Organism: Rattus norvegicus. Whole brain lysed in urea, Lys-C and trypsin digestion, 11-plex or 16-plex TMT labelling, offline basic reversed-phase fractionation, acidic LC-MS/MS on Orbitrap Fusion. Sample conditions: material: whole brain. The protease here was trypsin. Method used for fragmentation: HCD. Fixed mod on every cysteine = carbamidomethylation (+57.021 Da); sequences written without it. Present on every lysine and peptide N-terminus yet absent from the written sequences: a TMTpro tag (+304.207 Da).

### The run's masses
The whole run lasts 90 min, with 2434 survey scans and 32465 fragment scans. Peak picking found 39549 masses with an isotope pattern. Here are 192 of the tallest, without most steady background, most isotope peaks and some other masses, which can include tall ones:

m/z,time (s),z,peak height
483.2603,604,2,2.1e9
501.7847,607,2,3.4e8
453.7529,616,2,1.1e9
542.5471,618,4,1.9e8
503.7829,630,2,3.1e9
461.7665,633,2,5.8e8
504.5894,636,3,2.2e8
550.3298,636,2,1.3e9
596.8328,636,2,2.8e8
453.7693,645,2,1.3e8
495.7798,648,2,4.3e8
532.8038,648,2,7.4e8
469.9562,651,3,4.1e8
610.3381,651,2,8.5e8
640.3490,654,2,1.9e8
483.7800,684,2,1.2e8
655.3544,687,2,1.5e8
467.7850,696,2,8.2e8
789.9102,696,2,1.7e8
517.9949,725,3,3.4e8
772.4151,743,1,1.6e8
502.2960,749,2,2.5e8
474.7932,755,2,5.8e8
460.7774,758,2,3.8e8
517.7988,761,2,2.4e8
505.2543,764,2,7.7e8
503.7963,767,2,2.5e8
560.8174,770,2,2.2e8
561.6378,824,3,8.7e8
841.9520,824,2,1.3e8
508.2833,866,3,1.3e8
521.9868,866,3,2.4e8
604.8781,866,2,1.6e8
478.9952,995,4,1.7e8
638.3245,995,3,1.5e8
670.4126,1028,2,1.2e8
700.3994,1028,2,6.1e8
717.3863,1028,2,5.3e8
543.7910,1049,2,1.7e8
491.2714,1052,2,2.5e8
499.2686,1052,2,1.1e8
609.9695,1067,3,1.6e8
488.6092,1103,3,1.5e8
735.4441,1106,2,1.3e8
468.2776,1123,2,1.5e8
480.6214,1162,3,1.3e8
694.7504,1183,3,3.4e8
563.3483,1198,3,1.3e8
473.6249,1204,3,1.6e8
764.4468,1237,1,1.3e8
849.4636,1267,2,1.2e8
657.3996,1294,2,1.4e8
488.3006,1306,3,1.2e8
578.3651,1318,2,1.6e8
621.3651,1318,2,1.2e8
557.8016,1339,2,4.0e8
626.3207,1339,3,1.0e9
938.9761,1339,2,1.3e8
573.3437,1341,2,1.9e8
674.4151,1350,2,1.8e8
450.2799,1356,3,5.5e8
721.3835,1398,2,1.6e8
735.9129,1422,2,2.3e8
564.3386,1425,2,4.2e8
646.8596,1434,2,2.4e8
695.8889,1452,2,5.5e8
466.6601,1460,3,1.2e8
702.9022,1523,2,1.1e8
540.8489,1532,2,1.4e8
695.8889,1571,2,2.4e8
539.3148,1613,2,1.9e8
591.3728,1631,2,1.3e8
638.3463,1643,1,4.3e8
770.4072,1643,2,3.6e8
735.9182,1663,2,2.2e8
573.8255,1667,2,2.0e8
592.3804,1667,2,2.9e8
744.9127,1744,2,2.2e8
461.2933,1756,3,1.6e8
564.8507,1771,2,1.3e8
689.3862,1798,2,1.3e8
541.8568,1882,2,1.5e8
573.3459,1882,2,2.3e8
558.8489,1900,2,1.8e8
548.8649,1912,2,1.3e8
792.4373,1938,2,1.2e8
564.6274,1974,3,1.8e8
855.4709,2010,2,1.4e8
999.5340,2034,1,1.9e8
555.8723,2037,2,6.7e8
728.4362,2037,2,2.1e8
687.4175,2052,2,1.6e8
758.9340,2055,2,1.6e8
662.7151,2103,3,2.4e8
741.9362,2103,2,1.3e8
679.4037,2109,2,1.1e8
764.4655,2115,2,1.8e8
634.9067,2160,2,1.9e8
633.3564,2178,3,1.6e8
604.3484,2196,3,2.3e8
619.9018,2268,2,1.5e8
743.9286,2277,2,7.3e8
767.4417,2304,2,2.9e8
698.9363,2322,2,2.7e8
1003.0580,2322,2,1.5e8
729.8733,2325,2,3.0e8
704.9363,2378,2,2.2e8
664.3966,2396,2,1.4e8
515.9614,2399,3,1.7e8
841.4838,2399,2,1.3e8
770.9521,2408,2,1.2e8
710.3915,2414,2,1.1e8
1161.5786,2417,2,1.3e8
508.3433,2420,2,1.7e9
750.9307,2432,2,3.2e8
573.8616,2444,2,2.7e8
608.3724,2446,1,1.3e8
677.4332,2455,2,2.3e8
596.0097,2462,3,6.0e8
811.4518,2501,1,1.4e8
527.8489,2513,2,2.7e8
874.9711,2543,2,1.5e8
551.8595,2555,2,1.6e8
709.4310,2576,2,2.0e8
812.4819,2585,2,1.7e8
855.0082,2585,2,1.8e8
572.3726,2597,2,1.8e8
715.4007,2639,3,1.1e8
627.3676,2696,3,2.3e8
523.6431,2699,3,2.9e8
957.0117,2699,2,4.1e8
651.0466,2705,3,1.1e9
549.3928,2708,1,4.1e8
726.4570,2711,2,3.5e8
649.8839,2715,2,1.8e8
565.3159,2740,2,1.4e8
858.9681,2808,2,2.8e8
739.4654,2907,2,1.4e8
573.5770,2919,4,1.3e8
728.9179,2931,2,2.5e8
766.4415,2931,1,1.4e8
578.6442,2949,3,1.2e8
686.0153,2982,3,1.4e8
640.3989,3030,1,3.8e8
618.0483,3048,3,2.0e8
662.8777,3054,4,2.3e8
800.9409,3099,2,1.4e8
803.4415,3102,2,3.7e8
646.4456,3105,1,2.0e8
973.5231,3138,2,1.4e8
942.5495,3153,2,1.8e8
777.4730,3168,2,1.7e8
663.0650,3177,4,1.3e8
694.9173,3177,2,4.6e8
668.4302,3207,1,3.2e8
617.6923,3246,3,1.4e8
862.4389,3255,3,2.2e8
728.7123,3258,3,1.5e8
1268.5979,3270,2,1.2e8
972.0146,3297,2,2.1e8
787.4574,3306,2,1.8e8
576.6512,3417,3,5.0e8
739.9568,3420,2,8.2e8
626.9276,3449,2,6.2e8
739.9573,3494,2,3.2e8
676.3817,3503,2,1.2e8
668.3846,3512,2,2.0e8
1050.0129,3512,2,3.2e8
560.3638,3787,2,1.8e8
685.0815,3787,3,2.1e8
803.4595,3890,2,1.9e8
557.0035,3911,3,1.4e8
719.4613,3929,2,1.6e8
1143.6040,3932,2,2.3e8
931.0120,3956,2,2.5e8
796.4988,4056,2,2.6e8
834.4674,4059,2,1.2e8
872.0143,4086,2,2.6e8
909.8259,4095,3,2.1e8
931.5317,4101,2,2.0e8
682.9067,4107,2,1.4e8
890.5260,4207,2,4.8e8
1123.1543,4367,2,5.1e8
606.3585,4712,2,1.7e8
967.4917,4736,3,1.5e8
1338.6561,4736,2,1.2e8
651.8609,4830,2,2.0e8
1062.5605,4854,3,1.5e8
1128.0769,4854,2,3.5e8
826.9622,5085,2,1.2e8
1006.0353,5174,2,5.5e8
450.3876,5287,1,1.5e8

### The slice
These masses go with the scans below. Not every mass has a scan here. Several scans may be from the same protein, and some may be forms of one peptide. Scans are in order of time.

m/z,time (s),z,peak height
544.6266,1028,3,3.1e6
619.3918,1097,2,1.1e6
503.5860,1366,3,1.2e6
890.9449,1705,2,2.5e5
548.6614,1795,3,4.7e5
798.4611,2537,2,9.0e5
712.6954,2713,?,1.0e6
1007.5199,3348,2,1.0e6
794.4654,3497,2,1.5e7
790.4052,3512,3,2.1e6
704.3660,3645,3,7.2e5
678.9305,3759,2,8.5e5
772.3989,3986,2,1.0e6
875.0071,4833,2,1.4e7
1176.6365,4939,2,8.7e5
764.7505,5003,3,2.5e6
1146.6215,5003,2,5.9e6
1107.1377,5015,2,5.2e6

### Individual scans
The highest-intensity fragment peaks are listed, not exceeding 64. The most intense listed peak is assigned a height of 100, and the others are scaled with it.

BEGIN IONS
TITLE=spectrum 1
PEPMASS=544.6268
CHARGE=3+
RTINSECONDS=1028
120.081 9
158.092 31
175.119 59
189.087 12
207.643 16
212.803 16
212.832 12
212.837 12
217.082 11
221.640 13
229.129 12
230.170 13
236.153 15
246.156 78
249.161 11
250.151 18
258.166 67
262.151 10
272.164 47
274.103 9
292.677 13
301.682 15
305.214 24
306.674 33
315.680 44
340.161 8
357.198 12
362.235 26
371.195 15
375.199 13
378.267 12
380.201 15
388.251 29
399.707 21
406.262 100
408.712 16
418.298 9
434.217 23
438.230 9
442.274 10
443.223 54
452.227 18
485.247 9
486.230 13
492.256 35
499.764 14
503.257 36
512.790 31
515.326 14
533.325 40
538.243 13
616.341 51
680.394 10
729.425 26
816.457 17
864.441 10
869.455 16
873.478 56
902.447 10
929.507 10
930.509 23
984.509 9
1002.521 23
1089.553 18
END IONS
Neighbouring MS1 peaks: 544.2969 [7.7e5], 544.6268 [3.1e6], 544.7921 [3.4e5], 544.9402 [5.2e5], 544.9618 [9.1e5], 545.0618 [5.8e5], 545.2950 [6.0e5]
Suggested sequence: THSEGSLLQEAR 99%
Source protein: Regulator of G-protein signaling 3 (Rgs3, P49797)
Assigned peaks:
- 406.262: b1
- 246.156: y2
- 175.119: y1
- 873.478: y8
- 443.223: b6-H2O^2
- 616.341: y5
- 272.164: b2^2
- 315.680: b3^2
- 503.257: y4
- 306.674: b3-H2O^2
- 158.092: y1-NH3
- 729.425: y6
- 305.214: cleaved tag
- 1002.521: y9
- 399.707: b5-H2O^2
- 452.227: b6^2
- 1089.553: y10
- 816.457: y7
- 408.712: b5^2
- 371.195: b4-H2O^2
- 380.201: b4^2
- 515.326: a2
- 499.764: b7-H2O^2
- 375.199: y3
- 486.230: y4-NH3
- 189.087: int(SE-CO)
- 378.267: a1
- 229.129: y2-NH3
- 217.082: int(SE)
- 274.103: int(SEG)
- 984.509: y9-H2O
- 485.247: y4-H2O

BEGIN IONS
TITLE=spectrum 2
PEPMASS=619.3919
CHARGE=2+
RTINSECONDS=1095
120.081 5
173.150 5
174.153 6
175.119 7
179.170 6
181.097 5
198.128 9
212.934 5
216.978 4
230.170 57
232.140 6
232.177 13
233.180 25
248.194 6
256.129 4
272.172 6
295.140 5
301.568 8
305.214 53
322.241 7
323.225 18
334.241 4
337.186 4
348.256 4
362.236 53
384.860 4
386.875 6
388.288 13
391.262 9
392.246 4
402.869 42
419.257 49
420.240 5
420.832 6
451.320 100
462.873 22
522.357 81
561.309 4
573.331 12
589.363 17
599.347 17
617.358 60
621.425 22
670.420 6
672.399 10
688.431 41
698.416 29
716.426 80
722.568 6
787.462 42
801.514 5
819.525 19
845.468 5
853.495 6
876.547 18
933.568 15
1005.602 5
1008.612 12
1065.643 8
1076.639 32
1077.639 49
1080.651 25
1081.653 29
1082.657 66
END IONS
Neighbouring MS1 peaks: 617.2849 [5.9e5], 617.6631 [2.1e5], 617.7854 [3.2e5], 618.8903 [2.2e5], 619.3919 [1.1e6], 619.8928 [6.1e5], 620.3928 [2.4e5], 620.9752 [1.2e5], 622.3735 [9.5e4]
Suggested sequence: GGPTVAK 95%
Source protein: Adenosine deaminase-like (A0ABK0M726)
Assigned peaks:
- 451.320: y1
- 522.357: y2
- 716.426: b5
- 617.358: b4
- 305.214: cleaved tag
- 362.236: b1
- 419.257: b2
- 787.462: b6
- 688.431: a5
- 698.416: b5-H2O
- 621.425: y3
- 819.525: y5
- 876.547: y6
- 599.347: b4-H2O
- 589.363: a4
- 391.262: a2
- 801.514: y5-H2O
- 334.241: a1
- 256.129: int(GPT)

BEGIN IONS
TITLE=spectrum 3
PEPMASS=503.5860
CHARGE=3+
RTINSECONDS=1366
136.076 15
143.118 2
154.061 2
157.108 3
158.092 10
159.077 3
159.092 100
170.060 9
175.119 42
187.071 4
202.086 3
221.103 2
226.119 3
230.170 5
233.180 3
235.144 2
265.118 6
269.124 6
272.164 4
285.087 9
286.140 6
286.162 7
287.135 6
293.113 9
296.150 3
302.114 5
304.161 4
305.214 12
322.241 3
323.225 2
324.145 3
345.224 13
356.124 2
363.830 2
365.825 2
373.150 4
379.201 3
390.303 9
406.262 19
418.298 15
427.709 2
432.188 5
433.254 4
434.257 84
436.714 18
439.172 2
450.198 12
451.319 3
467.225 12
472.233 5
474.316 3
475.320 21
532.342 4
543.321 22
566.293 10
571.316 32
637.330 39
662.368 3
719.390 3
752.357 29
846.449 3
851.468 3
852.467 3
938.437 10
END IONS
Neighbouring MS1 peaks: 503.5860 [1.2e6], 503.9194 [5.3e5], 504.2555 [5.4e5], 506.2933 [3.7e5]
Suggested sequence: EHWDAVYER 99%
Source protein: EEF1A lysine methyltransferase 2 (Eef1akmt2, A0A8I5ZLB6)
Assigned peaks:
- 159.092: immonium W
- 434.257: b1
- 175.119: y1
- 637.330: y5
- 571.316: b2
- 752.357: y6
- 543.321: a2
- 406.262: a1
- 436.714: b4^2
- 136.076: immonium Y
- 305.214: cleaved tag
- 467.225: y3
- 450.198: y3-NH3
- 938.437: y7
- 566.293: y4
- 158.092: y1-NH3
- 293.113: int(YE)
- 286.162: b2^2
- 286.140: int(DAV)
- 265.118: int(YE-CO)
- 287.135: y2-NH3
- 472.233: b5^2
- 302.114: int(WD)
- 304.161: y2
- 373.150: int(WDA)
- 187.071: int(DA)
- 324.145: int(HW)
- 296.150: int(HW-CO)
- 379.201: b3^2
- 157.108: y1-H2O
- 159.077: int(DA-CO)
- 427.709: b4-H2O^2
- 439.172: int(HWD)

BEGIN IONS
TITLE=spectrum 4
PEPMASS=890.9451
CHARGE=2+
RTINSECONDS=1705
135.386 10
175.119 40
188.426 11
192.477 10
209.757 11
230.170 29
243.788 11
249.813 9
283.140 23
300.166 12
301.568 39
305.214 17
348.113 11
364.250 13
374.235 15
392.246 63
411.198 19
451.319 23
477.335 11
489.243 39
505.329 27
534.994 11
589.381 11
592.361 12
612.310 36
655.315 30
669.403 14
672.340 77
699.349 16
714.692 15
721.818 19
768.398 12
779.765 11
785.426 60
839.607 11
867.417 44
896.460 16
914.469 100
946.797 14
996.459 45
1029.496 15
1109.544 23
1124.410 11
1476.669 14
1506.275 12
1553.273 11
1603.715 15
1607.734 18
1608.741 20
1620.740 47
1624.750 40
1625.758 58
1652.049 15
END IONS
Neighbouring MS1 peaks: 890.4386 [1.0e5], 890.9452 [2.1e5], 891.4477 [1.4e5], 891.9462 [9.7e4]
Suggested sequence: SISCDEIPGQQSR 99%
Source protein: Complement factor properdin (Cfp, A0ABZ3NNK5)
Assigned peaks:
- 914.469: y8
- 672.340: y6
- 392.246: b1
- 785.426: y7
- 996.459: b6
- 867.417: b5
- 175.119: y1
- 655.315: y6-NH3
- 505.329: b2
- 1109.544: b7
- 283.140: int(PGQ)
- 411.198: int(PGQQ)
- 305.214: cleaved tag
- 896.460: y8-H2O
- 1029.496: y9
- 364.250: a1
- 592.361: b3
- 768.398: y7-NH3
- 477.335: a2

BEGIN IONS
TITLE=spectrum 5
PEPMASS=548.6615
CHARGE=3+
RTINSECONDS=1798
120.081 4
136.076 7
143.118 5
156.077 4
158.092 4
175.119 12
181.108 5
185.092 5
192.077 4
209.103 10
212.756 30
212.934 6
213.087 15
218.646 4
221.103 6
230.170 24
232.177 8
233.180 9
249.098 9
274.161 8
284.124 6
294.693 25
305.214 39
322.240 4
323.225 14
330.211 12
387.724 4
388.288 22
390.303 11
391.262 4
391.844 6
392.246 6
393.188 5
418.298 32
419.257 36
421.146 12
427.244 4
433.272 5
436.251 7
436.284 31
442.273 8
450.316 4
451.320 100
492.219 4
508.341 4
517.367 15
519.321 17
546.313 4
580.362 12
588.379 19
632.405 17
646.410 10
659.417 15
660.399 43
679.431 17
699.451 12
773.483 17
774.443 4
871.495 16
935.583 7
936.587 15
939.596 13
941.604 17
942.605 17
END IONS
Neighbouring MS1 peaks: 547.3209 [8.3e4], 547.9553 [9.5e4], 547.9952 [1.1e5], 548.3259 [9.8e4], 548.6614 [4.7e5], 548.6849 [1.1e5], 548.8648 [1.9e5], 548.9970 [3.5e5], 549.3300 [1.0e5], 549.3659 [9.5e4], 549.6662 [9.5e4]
Suggested sequence: NQILPDAHK 99%
Source protein: Autophagy related 2A (Atg2a, A0A8I6A310)
Assigned peaks:
- 451.320: y1
- 660.399: b3
- 305.214: cleaved tag
- 419.257: b1
- 294.693: y2^2
- 588.379: y2
- 632.405: a3
- 519.321: a2
- 773.483: b4
- 871.495: y5
- 659.417: y3
- 330.211: y3^2
- 436.251: y5^2
- 284.124: int(PDA)
- 391.262: a1
- 427.244: y5-H2O^2
- 387.724: y4^2
- 774.443: y4

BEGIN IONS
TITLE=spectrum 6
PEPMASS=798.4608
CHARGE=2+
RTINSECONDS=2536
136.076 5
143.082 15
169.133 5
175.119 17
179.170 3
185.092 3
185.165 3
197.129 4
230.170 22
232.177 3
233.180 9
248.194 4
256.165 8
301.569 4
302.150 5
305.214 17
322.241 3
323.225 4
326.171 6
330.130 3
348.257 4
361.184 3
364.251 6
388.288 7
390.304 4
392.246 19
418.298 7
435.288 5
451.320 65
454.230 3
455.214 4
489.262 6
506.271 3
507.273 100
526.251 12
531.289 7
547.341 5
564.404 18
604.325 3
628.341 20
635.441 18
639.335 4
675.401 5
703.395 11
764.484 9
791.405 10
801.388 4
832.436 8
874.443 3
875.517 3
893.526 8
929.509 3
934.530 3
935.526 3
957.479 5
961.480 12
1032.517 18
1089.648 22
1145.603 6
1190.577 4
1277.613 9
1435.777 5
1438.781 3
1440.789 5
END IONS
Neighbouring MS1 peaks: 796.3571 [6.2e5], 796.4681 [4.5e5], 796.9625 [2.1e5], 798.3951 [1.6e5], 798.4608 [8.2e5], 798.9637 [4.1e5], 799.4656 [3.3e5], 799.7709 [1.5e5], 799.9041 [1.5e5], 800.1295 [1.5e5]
Suggested sequence: SDPVEEAIK 99%
Source protein: Peroxisomal bifunctional enzyme (Ehhadh, P07896)
Assigned peaks:
- 507.273: b2
- 451.320: y1
- 1089.648: y7
- 392.246: b1
- 564.404: y2
- 635.441: y3
- 1032.517: b7
- 305.214: cleaved tag
- 526.251: int(PVEEA)
- 961.480: b6
- 703.395: b4
- 764.484: y4
- 832.436: b5
- 893.526: y5
- 326.171: int(PVE)
- 1145.603: b8
- 489.262: b2-H2O
- 364.251: a1
- 675.401: a4
- 169.133: int(PV-CO)
- 197.129: int(PV)
- 455.214: int(PVEE)
- 639.335: int(PVEEAI)
- 604.325: b3
- 330.130: int(EEA)
- 875.517: y5-H2O

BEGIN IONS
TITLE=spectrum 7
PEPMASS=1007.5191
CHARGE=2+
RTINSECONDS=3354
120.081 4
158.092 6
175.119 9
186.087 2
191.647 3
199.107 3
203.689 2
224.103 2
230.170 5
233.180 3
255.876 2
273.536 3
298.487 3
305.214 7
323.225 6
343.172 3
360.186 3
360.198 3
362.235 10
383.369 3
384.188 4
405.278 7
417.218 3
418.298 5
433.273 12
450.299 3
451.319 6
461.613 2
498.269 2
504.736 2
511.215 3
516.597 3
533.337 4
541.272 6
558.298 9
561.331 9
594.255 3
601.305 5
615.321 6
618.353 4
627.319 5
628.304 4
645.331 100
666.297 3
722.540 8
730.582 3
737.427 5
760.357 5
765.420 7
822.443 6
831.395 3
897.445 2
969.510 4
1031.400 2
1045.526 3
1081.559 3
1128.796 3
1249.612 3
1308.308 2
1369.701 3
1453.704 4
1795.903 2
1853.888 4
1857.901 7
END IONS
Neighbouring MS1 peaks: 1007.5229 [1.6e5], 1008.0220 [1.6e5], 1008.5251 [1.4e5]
Suggested sequence: GAQGFGFTIADSPTGQR 99%
Source protein: Membrane associated guanylate kinase, WW and PDZ domain containing 2 (Magi2, A0A8I6AQ06)
Assigned peaks:
- 645.331: y6
- 433.273: b2
- 362.235: b1
- 558.298: y5
- 561.331: b3
- 175.119: y1
- 405.278: a2
- 305.214: cleaved tag
- 765.420: b5
- 822.443: b6
- 158.092: y1-NH3
- 541.272: y5-NH3
- 627.319: y6-H2O
- 760.357: y7
- 737.427: a5
- 969.510: b7
- 533.337: a3
- 1453.704: y14
- 618.353: b4
- 384.188: int(PTGQ)
- 628.304: y6-NH3
- 120.081: immonium F
- 1369.701: b11
- 360.198: y3
- 1045.526: y10
- 343.172: y3-NH3
- 831.395: y8
- 1249.612: y12
- 199.107: int(PT)
- 186.087: int(QG)

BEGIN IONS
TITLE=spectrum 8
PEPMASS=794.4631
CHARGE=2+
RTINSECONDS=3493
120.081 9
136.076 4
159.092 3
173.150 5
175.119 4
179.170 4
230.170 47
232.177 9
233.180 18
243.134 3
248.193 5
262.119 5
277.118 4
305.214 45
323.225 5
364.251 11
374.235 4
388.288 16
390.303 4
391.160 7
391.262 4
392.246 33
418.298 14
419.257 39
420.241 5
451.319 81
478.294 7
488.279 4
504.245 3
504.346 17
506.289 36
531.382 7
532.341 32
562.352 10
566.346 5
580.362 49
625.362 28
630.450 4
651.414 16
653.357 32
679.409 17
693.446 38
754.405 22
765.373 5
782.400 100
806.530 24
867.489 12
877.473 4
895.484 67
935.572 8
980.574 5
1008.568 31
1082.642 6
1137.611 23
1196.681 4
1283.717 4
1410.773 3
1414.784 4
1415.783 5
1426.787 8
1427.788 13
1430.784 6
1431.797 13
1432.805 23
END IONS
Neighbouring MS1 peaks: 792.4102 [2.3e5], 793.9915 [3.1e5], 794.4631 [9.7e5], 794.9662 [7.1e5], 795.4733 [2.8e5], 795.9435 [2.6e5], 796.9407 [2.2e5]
Suggested sequence: SNFELLEK 99%
Source protein: Protein-tyrosine kinase 2-beta (Ptk2b, P70600)
Assigned peaks:
- 782.400: b4
- 451.319: y1
- 895.484: b5
- 580.362: y2
- 305.214: cleaved tag
- 693.446: y3
- 506.289: b2
- 392.246: b1
- 653.357: b3
- 1008.568: b6
- 625.362: a3
- 806.530: y4
- 1137.611: b7
- 754.405: a4
- 867.489: a5
- 364.251: a1
- 562.352: y2-H2O
- 120.081: immonium F
- 935.572: y5
- 478.294: a2
- 391.160: int(NFE)
- 1082.642: y6
- 262.119: int(NF)
- 980.574: a6
- 765.373: b4-NH3
- 488.279: b2-H2O
- 277.118: int(FE)
- 1196.681: y7
- 877.473: b5-H2O
- 243.134: int(EL)
- 504.245: int(NFEL)

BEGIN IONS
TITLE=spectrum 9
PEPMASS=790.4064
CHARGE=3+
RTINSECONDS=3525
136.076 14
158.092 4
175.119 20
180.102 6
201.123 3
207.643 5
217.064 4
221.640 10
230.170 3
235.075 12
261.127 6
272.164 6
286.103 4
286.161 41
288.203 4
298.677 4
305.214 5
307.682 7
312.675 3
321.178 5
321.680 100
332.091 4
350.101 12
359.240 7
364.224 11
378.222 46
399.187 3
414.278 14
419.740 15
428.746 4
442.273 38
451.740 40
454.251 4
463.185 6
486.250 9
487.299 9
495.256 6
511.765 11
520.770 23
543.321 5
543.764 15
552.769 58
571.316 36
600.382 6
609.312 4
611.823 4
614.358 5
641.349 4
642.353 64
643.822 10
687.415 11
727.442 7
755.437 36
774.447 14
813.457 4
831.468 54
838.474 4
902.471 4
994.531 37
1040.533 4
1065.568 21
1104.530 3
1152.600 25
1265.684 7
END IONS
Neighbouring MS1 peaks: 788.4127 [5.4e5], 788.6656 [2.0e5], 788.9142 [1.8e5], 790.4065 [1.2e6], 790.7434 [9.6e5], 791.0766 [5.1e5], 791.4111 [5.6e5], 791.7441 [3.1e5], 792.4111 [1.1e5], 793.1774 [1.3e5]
Suggested sequence: HEALM[Oxidation]SDLSAYGSSIQALR 99%
Source protein: Spectrin alpha chain, non-erythrocytic 1 (Sptan1, P16086)
Assigned peaks:
- 321.680: b3^2
- 642.353: b3
- 552.769: b7^2
- 831.468: y8
- 378.222: b4^2
- 286.161: b2^2
- 451.740: b5^2
- 442.273: b1
- 994.531: y9
- 571.316: b2
- 755.437: b4
- 1152.600: y11
- 1065.568: y10
- 175.119: y1
- 543.764: b7-H2O^2
- 774.447: y7
- 136.076: immonium Y
- 414.278: a1
- 350.101: int(M[Oxidation]SD)
- 235.075: int(M[Oxidation]S)
- 687.415: y6
- 221.640: b1^2
- 643.822: b9-H2O^2
- 487.299: y4
- 486.250: b6-H2O^2
- 727.442: a4
- 1265.684: y12
- 359.240: y3
- 463.185: int(LM[Oxidation]SD)
- 261.127: int(LM[Oxidation])
- 495.256: b6^2
- 600.382: y5
- 305.214: cleaved tag
- 614.358: a3
- 543.321: a2
- 1040.533: b7-CH4SO
- 332.091: int(M[Oxidation]SD-H2O)
- 288.203: y2
- 158.092: y1-NH3
- 902.471: b5
- 838.474: b5-CH4SO
- 217.064: int(M[Oxidation]S-H2O)
- 813.457: y8-H2O
- 609.312: b8^2
- 201.123: int(LS)
- 1104.530: b7
- 312.675: b3-H2O^2

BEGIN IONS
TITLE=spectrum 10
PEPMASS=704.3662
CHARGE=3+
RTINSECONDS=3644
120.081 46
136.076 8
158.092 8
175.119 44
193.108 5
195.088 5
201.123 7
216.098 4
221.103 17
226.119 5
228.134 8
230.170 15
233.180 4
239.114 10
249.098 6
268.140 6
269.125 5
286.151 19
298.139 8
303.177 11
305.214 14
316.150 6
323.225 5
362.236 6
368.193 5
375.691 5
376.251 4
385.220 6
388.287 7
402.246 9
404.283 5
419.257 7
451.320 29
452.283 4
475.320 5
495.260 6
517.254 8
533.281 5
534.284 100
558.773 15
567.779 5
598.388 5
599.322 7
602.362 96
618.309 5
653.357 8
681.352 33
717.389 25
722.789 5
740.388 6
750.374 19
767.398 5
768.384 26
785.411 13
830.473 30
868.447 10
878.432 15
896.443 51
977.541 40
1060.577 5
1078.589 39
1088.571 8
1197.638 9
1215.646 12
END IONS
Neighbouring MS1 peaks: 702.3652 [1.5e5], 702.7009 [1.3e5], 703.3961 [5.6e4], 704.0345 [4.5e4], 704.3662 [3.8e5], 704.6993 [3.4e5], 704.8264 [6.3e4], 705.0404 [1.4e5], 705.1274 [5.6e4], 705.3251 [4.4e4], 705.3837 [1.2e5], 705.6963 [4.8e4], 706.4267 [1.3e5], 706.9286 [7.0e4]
Suggested sequence: GGDFSQHTFIDSLVQR 99%
Source protein: Cytochrome P450 20A1 (Cyp20a1, Q6P7D4)
Assigned peaks:
- 534.284: b3
- 602.362: y5
- 896.443: b6
- 120.081: immonium F
- 175.119: y1
- 977.541: y8
- 1078.589: y9
- 681.352: b4
- 830.473: y7
- 768.384: b5
- 717.389: y6
- 750.374: b5-H2O
- 286.151: y2-NH3
- 221.103: int(HT-H2O)
- 558.773: b8-H2O^2
- 878.432: b6-H2O
- 305.214: cleaved tag
- 1215.646: y10
- 303.177: y2
- 239.114: int(HT)
- 868.447: a6
- 1197.638: y10-H2O
- 402.246: y3
- 517.254: b7^2
- 653.357: a4
- 298.139: int(IDS-H2O)
- 228.134: int(VQ)
- 158.092: y1-NH3
- 201.123: int(SL)
- 599.322: y10-H2O^2
- 419.257: b2
- 385.220: y3-NH3
- 740.388: a5
- 362.236: b1
- 316.150: int(IDS)
- 1060.577: y9-H2O
- 567.779: b8^2
- 216.098: int(SQ)

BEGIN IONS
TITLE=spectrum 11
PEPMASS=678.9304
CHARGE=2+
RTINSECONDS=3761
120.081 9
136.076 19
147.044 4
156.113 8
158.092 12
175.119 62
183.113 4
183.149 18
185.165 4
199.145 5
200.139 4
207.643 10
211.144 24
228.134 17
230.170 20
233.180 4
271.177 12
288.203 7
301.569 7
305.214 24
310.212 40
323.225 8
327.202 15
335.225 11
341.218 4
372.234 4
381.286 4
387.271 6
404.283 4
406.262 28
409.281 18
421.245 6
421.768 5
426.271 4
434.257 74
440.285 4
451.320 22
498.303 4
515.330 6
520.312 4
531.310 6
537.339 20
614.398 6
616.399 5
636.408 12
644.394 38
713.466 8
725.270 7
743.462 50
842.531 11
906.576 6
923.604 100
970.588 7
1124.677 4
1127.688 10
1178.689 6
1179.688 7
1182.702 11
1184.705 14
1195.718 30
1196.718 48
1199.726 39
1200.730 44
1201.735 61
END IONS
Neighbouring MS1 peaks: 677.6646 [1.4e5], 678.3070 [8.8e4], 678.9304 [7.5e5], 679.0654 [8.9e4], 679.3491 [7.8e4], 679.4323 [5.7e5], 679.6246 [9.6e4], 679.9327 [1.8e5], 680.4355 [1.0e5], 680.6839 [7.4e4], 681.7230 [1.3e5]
Suggested sequence: EPIVVQVLR 99%
Source protein: E3 ubiquitin-protein ligase PDZRN3 (Pdzrn3, P68907)
Assigned peaks:
- 923.604: y8
- 434.257: b1
- 175.119: y1
- 743.462: b4
- 310.212: int(PIV)
- 644.394: b3
- 406.262: a1
- 305.214: cleaved tag
- 211.144: int(PI)
- 537.339: int(PIVVQ)
- 409.281: int(PIVV)
- 183.149: int(PI-CO)
- 228.134: int(VQ)
- 327.202: int(VVQ)
- 158.092: y1-NH3
- 636.408: int(PIVVQV)
- 271.177: y2-NH3
- 842.531: b5
- 713.466: y6
- 970.588: b6
- 288.203: y2
- 387.271: y3
- 531.310: b2
- 515.330: y4
- 614.398: y5
- 906.576: y8-NH3
- 616.399: a3
- 199.145: int(VV)
- 426.271: int(VVQV)
- 498.303: y4-NH3
- 341.218: int(QVL)
- 440.285: int(IVVQ)
- 200.139: int(VQ-CO)

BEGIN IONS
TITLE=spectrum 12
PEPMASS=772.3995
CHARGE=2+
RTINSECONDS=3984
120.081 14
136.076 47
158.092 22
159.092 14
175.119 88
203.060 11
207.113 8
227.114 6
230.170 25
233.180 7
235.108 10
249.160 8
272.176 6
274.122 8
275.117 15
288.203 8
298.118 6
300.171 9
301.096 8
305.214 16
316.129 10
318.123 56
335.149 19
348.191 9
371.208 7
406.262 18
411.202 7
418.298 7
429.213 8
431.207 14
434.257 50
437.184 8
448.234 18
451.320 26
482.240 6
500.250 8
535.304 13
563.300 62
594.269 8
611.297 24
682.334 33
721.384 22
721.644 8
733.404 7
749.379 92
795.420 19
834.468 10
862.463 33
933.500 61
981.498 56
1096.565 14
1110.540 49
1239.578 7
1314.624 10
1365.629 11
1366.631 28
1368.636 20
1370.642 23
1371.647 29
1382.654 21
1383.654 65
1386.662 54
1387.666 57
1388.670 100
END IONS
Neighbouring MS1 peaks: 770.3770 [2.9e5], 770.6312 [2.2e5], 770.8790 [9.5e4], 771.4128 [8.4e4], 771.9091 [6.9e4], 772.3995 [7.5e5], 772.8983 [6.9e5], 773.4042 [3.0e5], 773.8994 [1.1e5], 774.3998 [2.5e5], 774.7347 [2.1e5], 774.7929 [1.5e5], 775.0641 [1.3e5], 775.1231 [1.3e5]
Suggested sequence: EEWIAYICR 99%
Source protein: non-specific serine/threonine protein kinase (Tnik, A0A0G2K490)
Assigned peaks:
- 749.379: b3
- 175.119: y1
- 563.300: b2
- 933.500: b5
- 981.498: y7
- 318.123: y2-NH3
- 434.257: b1
- 1110.540: y8
- 136.076: immonium Y
- 862.463: b4
- 682.334: y5
- 611.297: y4
- 721.384: a3
- 158.092: y1-NH3
- 795.420: y6
- 335.149: y2
- 406.262: a1
- 448.234: y3
- 305.214: cleaved tag
- 431.207: y3-NH3
- 1096.565: b6
- 159.092: immonium W
- 535.304: a2
- 834.468: a4
- 316.129: int(EW)
- 235.108: int(AY)
- 300.171: int(WI)
- 348.191: int(IAY)
- 429.213: int(EWI)
- 274.122: int(IC)
- 594.269: y4-NH3
- 207.113: int(AY-CO)
- 437.184: int(YIC)
- 500.250: int(EWIA)
- 371.208: int(WIA)
- 411.202: int(EWI-H2O)
- 298.118: int(EW-H2O)
- 272.176: int(WI-CO)

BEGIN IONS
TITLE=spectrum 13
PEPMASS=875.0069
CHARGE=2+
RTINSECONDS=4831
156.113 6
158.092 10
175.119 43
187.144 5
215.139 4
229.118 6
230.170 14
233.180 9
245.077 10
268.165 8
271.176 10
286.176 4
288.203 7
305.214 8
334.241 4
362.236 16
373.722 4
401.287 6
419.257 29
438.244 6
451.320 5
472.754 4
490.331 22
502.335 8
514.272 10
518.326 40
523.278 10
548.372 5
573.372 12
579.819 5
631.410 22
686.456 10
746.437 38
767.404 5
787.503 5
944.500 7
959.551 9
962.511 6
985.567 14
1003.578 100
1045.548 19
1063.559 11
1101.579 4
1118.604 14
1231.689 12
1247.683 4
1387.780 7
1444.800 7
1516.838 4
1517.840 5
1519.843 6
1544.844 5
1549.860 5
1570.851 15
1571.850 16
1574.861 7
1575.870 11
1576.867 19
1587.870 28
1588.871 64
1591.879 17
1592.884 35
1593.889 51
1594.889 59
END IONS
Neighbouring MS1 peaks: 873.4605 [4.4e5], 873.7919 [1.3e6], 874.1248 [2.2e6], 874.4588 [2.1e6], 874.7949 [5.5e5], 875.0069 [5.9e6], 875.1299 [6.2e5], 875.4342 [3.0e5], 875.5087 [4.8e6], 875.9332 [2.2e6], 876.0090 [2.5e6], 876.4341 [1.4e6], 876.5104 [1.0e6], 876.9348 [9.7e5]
Suggested sequence: GGVLDESTIATILR 99%
Source protein: Serine/threonine-protein kinase OSR1 (Oxsr1, A0A8I5ZNK2)
Assigned peaks:
- 1003.578: y9
- 175.119: y1
- 518.326: b3
- 746.437: b5
- 419.257: b2
- 631.410: b4
- 490.331: a3
- 1045.548: b8-H2O
- 362.236: b1
- 1118.604: y10
- 985.567: y9-H2O
- 1231.689: y11
- 573.372: y5
- 1063.559: b8
- 271.176: y2-NH3
- 158.092: y1-NH3
- 245.077: int(DE)
- 686.456: y6
- 305.214: cleaved tag
- 502.335: y4
- 268.165: int(TIA-H2O)
- 288.203: y2
- 1387.780: y13
- 944.500: b7-H2O
- 229.118: int(LD)
- 401.287: y3
- 962.511: b7
- 787.503: y7
- 187.144: int(TI-CO)
- 1101.579: y10-NH3
- 215.139: int(TI)
- 1247.683: b10
- 334.241: a1
- 286.176: int(TIA)

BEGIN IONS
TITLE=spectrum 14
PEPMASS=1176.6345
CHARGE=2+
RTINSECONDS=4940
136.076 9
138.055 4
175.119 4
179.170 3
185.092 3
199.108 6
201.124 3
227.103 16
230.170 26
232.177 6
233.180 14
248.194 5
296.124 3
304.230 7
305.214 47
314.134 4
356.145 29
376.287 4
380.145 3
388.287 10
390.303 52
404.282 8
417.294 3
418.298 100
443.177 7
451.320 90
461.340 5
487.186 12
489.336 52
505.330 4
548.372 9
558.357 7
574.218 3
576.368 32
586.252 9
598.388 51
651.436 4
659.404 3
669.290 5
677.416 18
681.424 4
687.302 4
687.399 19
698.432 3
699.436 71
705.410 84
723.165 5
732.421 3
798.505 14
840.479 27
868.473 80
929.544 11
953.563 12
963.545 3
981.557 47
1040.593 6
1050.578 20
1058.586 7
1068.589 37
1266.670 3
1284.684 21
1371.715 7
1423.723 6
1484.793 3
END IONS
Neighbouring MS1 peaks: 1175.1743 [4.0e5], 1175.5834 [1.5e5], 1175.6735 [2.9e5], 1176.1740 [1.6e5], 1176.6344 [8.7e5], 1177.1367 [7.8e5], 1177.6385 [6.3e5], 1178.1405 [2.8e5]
Suggested sequence: LASEYLSPEEMVTFK 99%
Source protein: U4/U6.U5 tri-snRNP-associated protein 1 (Sart1, Q5XIW8)
Assigned peaks:
- 418.298: b1
- 451.320: y1
- 705.410: b4
- 868.473: b5
- 699.436: y3
- 489.336: b2
- 390.303: a1
- 598.388: y2
- 305.214: cleaved tag
- 981.557: b6
- 1068.589: b7
- 576.368: b3
- 356.145: int(PEE)
- 840.479: a5
- 1284.684: y8
- 1050.578: b7-H2O
- 687.399: b4-H2O
- 677.416: a4
- 227.103: int(PE)
- 798.505: y4
- 487.186: int(PEEM)
- 953.563: a6
- 929.544: y5
- 136.076: immonium Y
- 548.372: a3
- 586.252: int(PEEMV)
- 1371.715: y9
- 1058.586: y6
- 558.357: b3-H2O
- 443.177: int(SPEE)
- 1423.723: b10
- 199.108: int(PE-CO)
- 1040.593: a7
- 461.340: a2
- 314.134: int(SPE)
- 687.302: int(PEEMVT)
- 681.424: y3-H2O
- 185.092: int(SP)
- 380.145: int(SEY)
- 1484.793: y10
- 1266.670: y8-H2O
- 963.545: b6-H2O
- 201.124: int(LS)
- 296.124: int(SPE-H2O)

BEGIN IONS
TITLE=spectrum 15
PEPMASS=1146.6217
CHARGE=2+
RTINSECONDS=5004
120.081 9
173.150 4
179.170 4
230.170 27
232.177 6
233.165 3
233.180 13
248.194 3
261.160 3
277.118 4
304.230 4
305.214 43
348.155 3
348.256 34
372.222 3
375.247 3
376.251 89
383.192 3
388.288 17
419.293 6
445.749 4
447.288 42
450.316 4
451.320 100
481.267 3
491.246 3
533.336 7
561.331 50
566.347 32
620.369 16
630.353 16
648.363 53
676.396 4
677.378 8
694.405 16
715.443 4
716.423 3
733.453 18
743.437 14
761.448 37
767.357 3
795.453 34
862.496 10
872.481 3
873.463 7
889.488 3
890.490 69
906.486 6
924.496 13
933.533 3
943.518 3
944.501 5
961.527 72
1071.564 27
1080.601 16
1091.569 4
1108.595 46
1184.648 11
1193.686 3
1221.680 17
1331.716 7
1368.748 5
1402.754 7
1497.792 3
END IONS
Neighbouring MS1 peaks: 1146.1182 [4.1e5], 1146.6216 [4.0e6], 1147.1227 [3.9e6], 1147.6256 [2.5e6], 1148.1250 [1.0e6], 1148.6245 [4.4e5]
Suggested sequence: AANSLEAFIFETQDK 99%
Source protein: Hypoxia up-regulated protein 1 (Hyou1, Q63617)
Assigned peaks:
- 451.320: y1
- 376.251: b1
- 961.527: b7
- 890.490: b6
- 648.363: b4
- 561.331: b3
- 1108.595: b8
- 305.214: cleaved tag
- 447.288: b2
- 761.448: b5
- 795.453: y4
- 348.256: a1
- 566.347: y2
- 1071.564: y6
- 733.453: a5
- 1221.680: b9
- 630.353: b4-H2O
- 694.405: y3
- 1080.601: a8
- 620.369: a4
- 743.437: b5-H2O
- 924.496: y5
- 1184.648: y7
- 862.496: a6
- 120.081: immonium F
- 677.378: y3-NH3
- 533.336: a3
- 1331.716: y8
- 1402.754: y9
- 873.463: b6-NH3
- 906.486: y5-H2O
- 419.293: a2
- 944.501: b7-NH3
- 1368.748: b10
- 1091.569: b8-NH3
- 277.118: int(FE)
- 676.396: y3-H2O
- 1497.792: b11
- 261.160: int(FI)
- 933.533: a7
- 943.518: b7-H2O
- 1193.686: a9
- 348.155: int(EAF)
- 872.481: b6-H2O
- 233.165: int(FI-CO)
- 491.246: int(IFET)

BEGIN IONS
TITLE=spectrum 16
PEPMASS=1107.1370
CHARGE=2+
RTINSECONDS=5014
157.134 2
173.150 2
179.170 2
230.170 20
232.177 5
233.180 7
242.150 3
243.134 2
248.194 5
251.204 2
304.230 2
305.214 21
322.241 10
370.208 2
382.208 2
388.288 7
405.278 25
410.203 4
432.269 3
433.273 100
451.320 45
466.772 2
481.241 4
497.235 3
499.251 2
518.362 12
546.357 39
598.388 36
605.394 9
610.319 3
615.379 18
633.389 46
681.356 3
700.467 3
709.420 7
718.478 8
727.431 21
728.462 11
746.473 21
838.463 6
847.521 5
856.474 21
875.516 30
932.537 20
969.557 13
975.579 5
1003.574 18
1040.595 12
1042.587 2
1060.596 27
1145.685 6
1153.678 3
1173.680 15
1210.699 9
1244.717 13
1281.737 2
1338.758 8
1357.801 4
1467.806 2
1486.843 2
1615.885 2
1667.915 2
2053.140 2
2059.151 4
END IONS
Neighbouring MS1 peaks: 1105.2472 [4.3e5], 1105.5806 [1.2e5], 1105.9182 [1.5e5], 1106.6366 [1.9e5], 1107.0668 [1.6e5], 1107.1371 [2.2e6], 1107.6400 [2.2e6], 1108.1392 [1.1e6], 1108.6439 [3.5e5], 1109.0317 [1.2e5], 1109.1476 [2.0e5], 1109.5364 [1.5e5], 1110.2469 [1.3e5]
Suggested sequence: QLSLEGAGLAIEEFK 99%
Source protein: Synergin gamma (Synrg, Q9JKC9)
Assigned peaks:
- 433.273: b1
- 633.389: b3
- 451.320: y1
- 546.357: b2
- 598.388: y2
- 875.516: b5
- 1060.596: b8
- 405.278: a1
- 856.474: y4
- 746.473: b4
- 305.214: cleaved tag
- 727.431: y3
- 932.537: b6
- 615.379: b3-H2O
- 1003.574: b7
- 1173.680: b9
- 969.557: y5
- 1244.717: b10
- 1040.595: y6
- 518.362: a2
- 728.462: b4-H2O
- 1210.699: y8
- 605.394: a3
- 718.478: a4
- 1338.758: y10
- 709.420: y3-H2O
- 1145.685: a9
- 838.463: y4-H2O
- 975.579: a7
- 847.521: a5
- 1357.801: b11
- 1153.678: y7
- 242.150: int(AGL)
- 243.134: int(LE)
- 1467.806: y11
- 1281.737: y9
- 1486.843: b12
- 1042.587: b8-H2O
- 1667.915: y13
- 1615.885: b13

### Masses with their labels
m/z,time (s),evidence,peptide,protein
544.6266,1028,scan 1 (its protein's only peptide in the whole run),THSEGSLLQEAR,Rgs3 (rests on one peptide)
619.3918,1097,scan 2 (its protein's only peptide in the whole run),GGPTVAK,Adenosine deaminase-like (A0ABK0M726) (rests on one peptide)
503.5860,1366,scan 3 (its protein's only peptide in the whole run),EHWDAVYER,Eef1akmt2 (rests on one peptide)
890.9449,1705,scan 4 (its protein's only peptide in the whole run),SISCDEIPGQQSR,Cfp (rests on one peptide)
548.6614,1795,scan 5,NQILPDAHK,Atg2a
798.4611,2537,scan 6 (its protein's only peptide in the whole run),SDPVEEAIK,Ehhadh (rests on one peptide)
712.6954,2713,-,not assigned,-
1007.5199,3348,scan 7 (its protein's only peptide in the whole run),GAQGFGFTIADSPTGQR,Magi2 (rests on one peptide)
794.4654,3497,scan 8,SNFELLEK,Ptk2b
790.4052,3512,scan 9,HEALM[Oxidation]SDLSAYGSSIQALR,Sptan1
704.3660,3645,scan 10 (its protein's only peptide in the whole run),GGDFSQHTFIDSLVQR,Cyp20a1 (rests on one peptide)
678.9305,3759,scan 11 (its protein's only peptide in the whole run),EPIVVQVLR,Pdzrn3 (rests on one peptide)
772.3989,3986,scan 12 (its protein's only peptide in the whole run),EEWIAYICR,Tnik (rests on one peptide)
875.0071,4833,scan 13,GGVLDESTIATILR,Oxsr1
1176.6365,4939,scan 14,LASEYLSPEEMVTFK,Sart1
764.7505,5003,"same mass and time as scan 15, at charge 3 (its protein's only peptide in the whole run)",AANSLEAFIFETQDK,Hyou1 (rests on one peptide)
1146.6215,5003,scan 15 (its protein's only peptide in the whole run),AANSLEAFIFETQDK,Hyou1 (rests on one peptide)
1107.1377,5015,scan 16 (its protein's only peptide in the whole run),QLSLEGAGLAIEEFK,Synrg (rests on one peptide)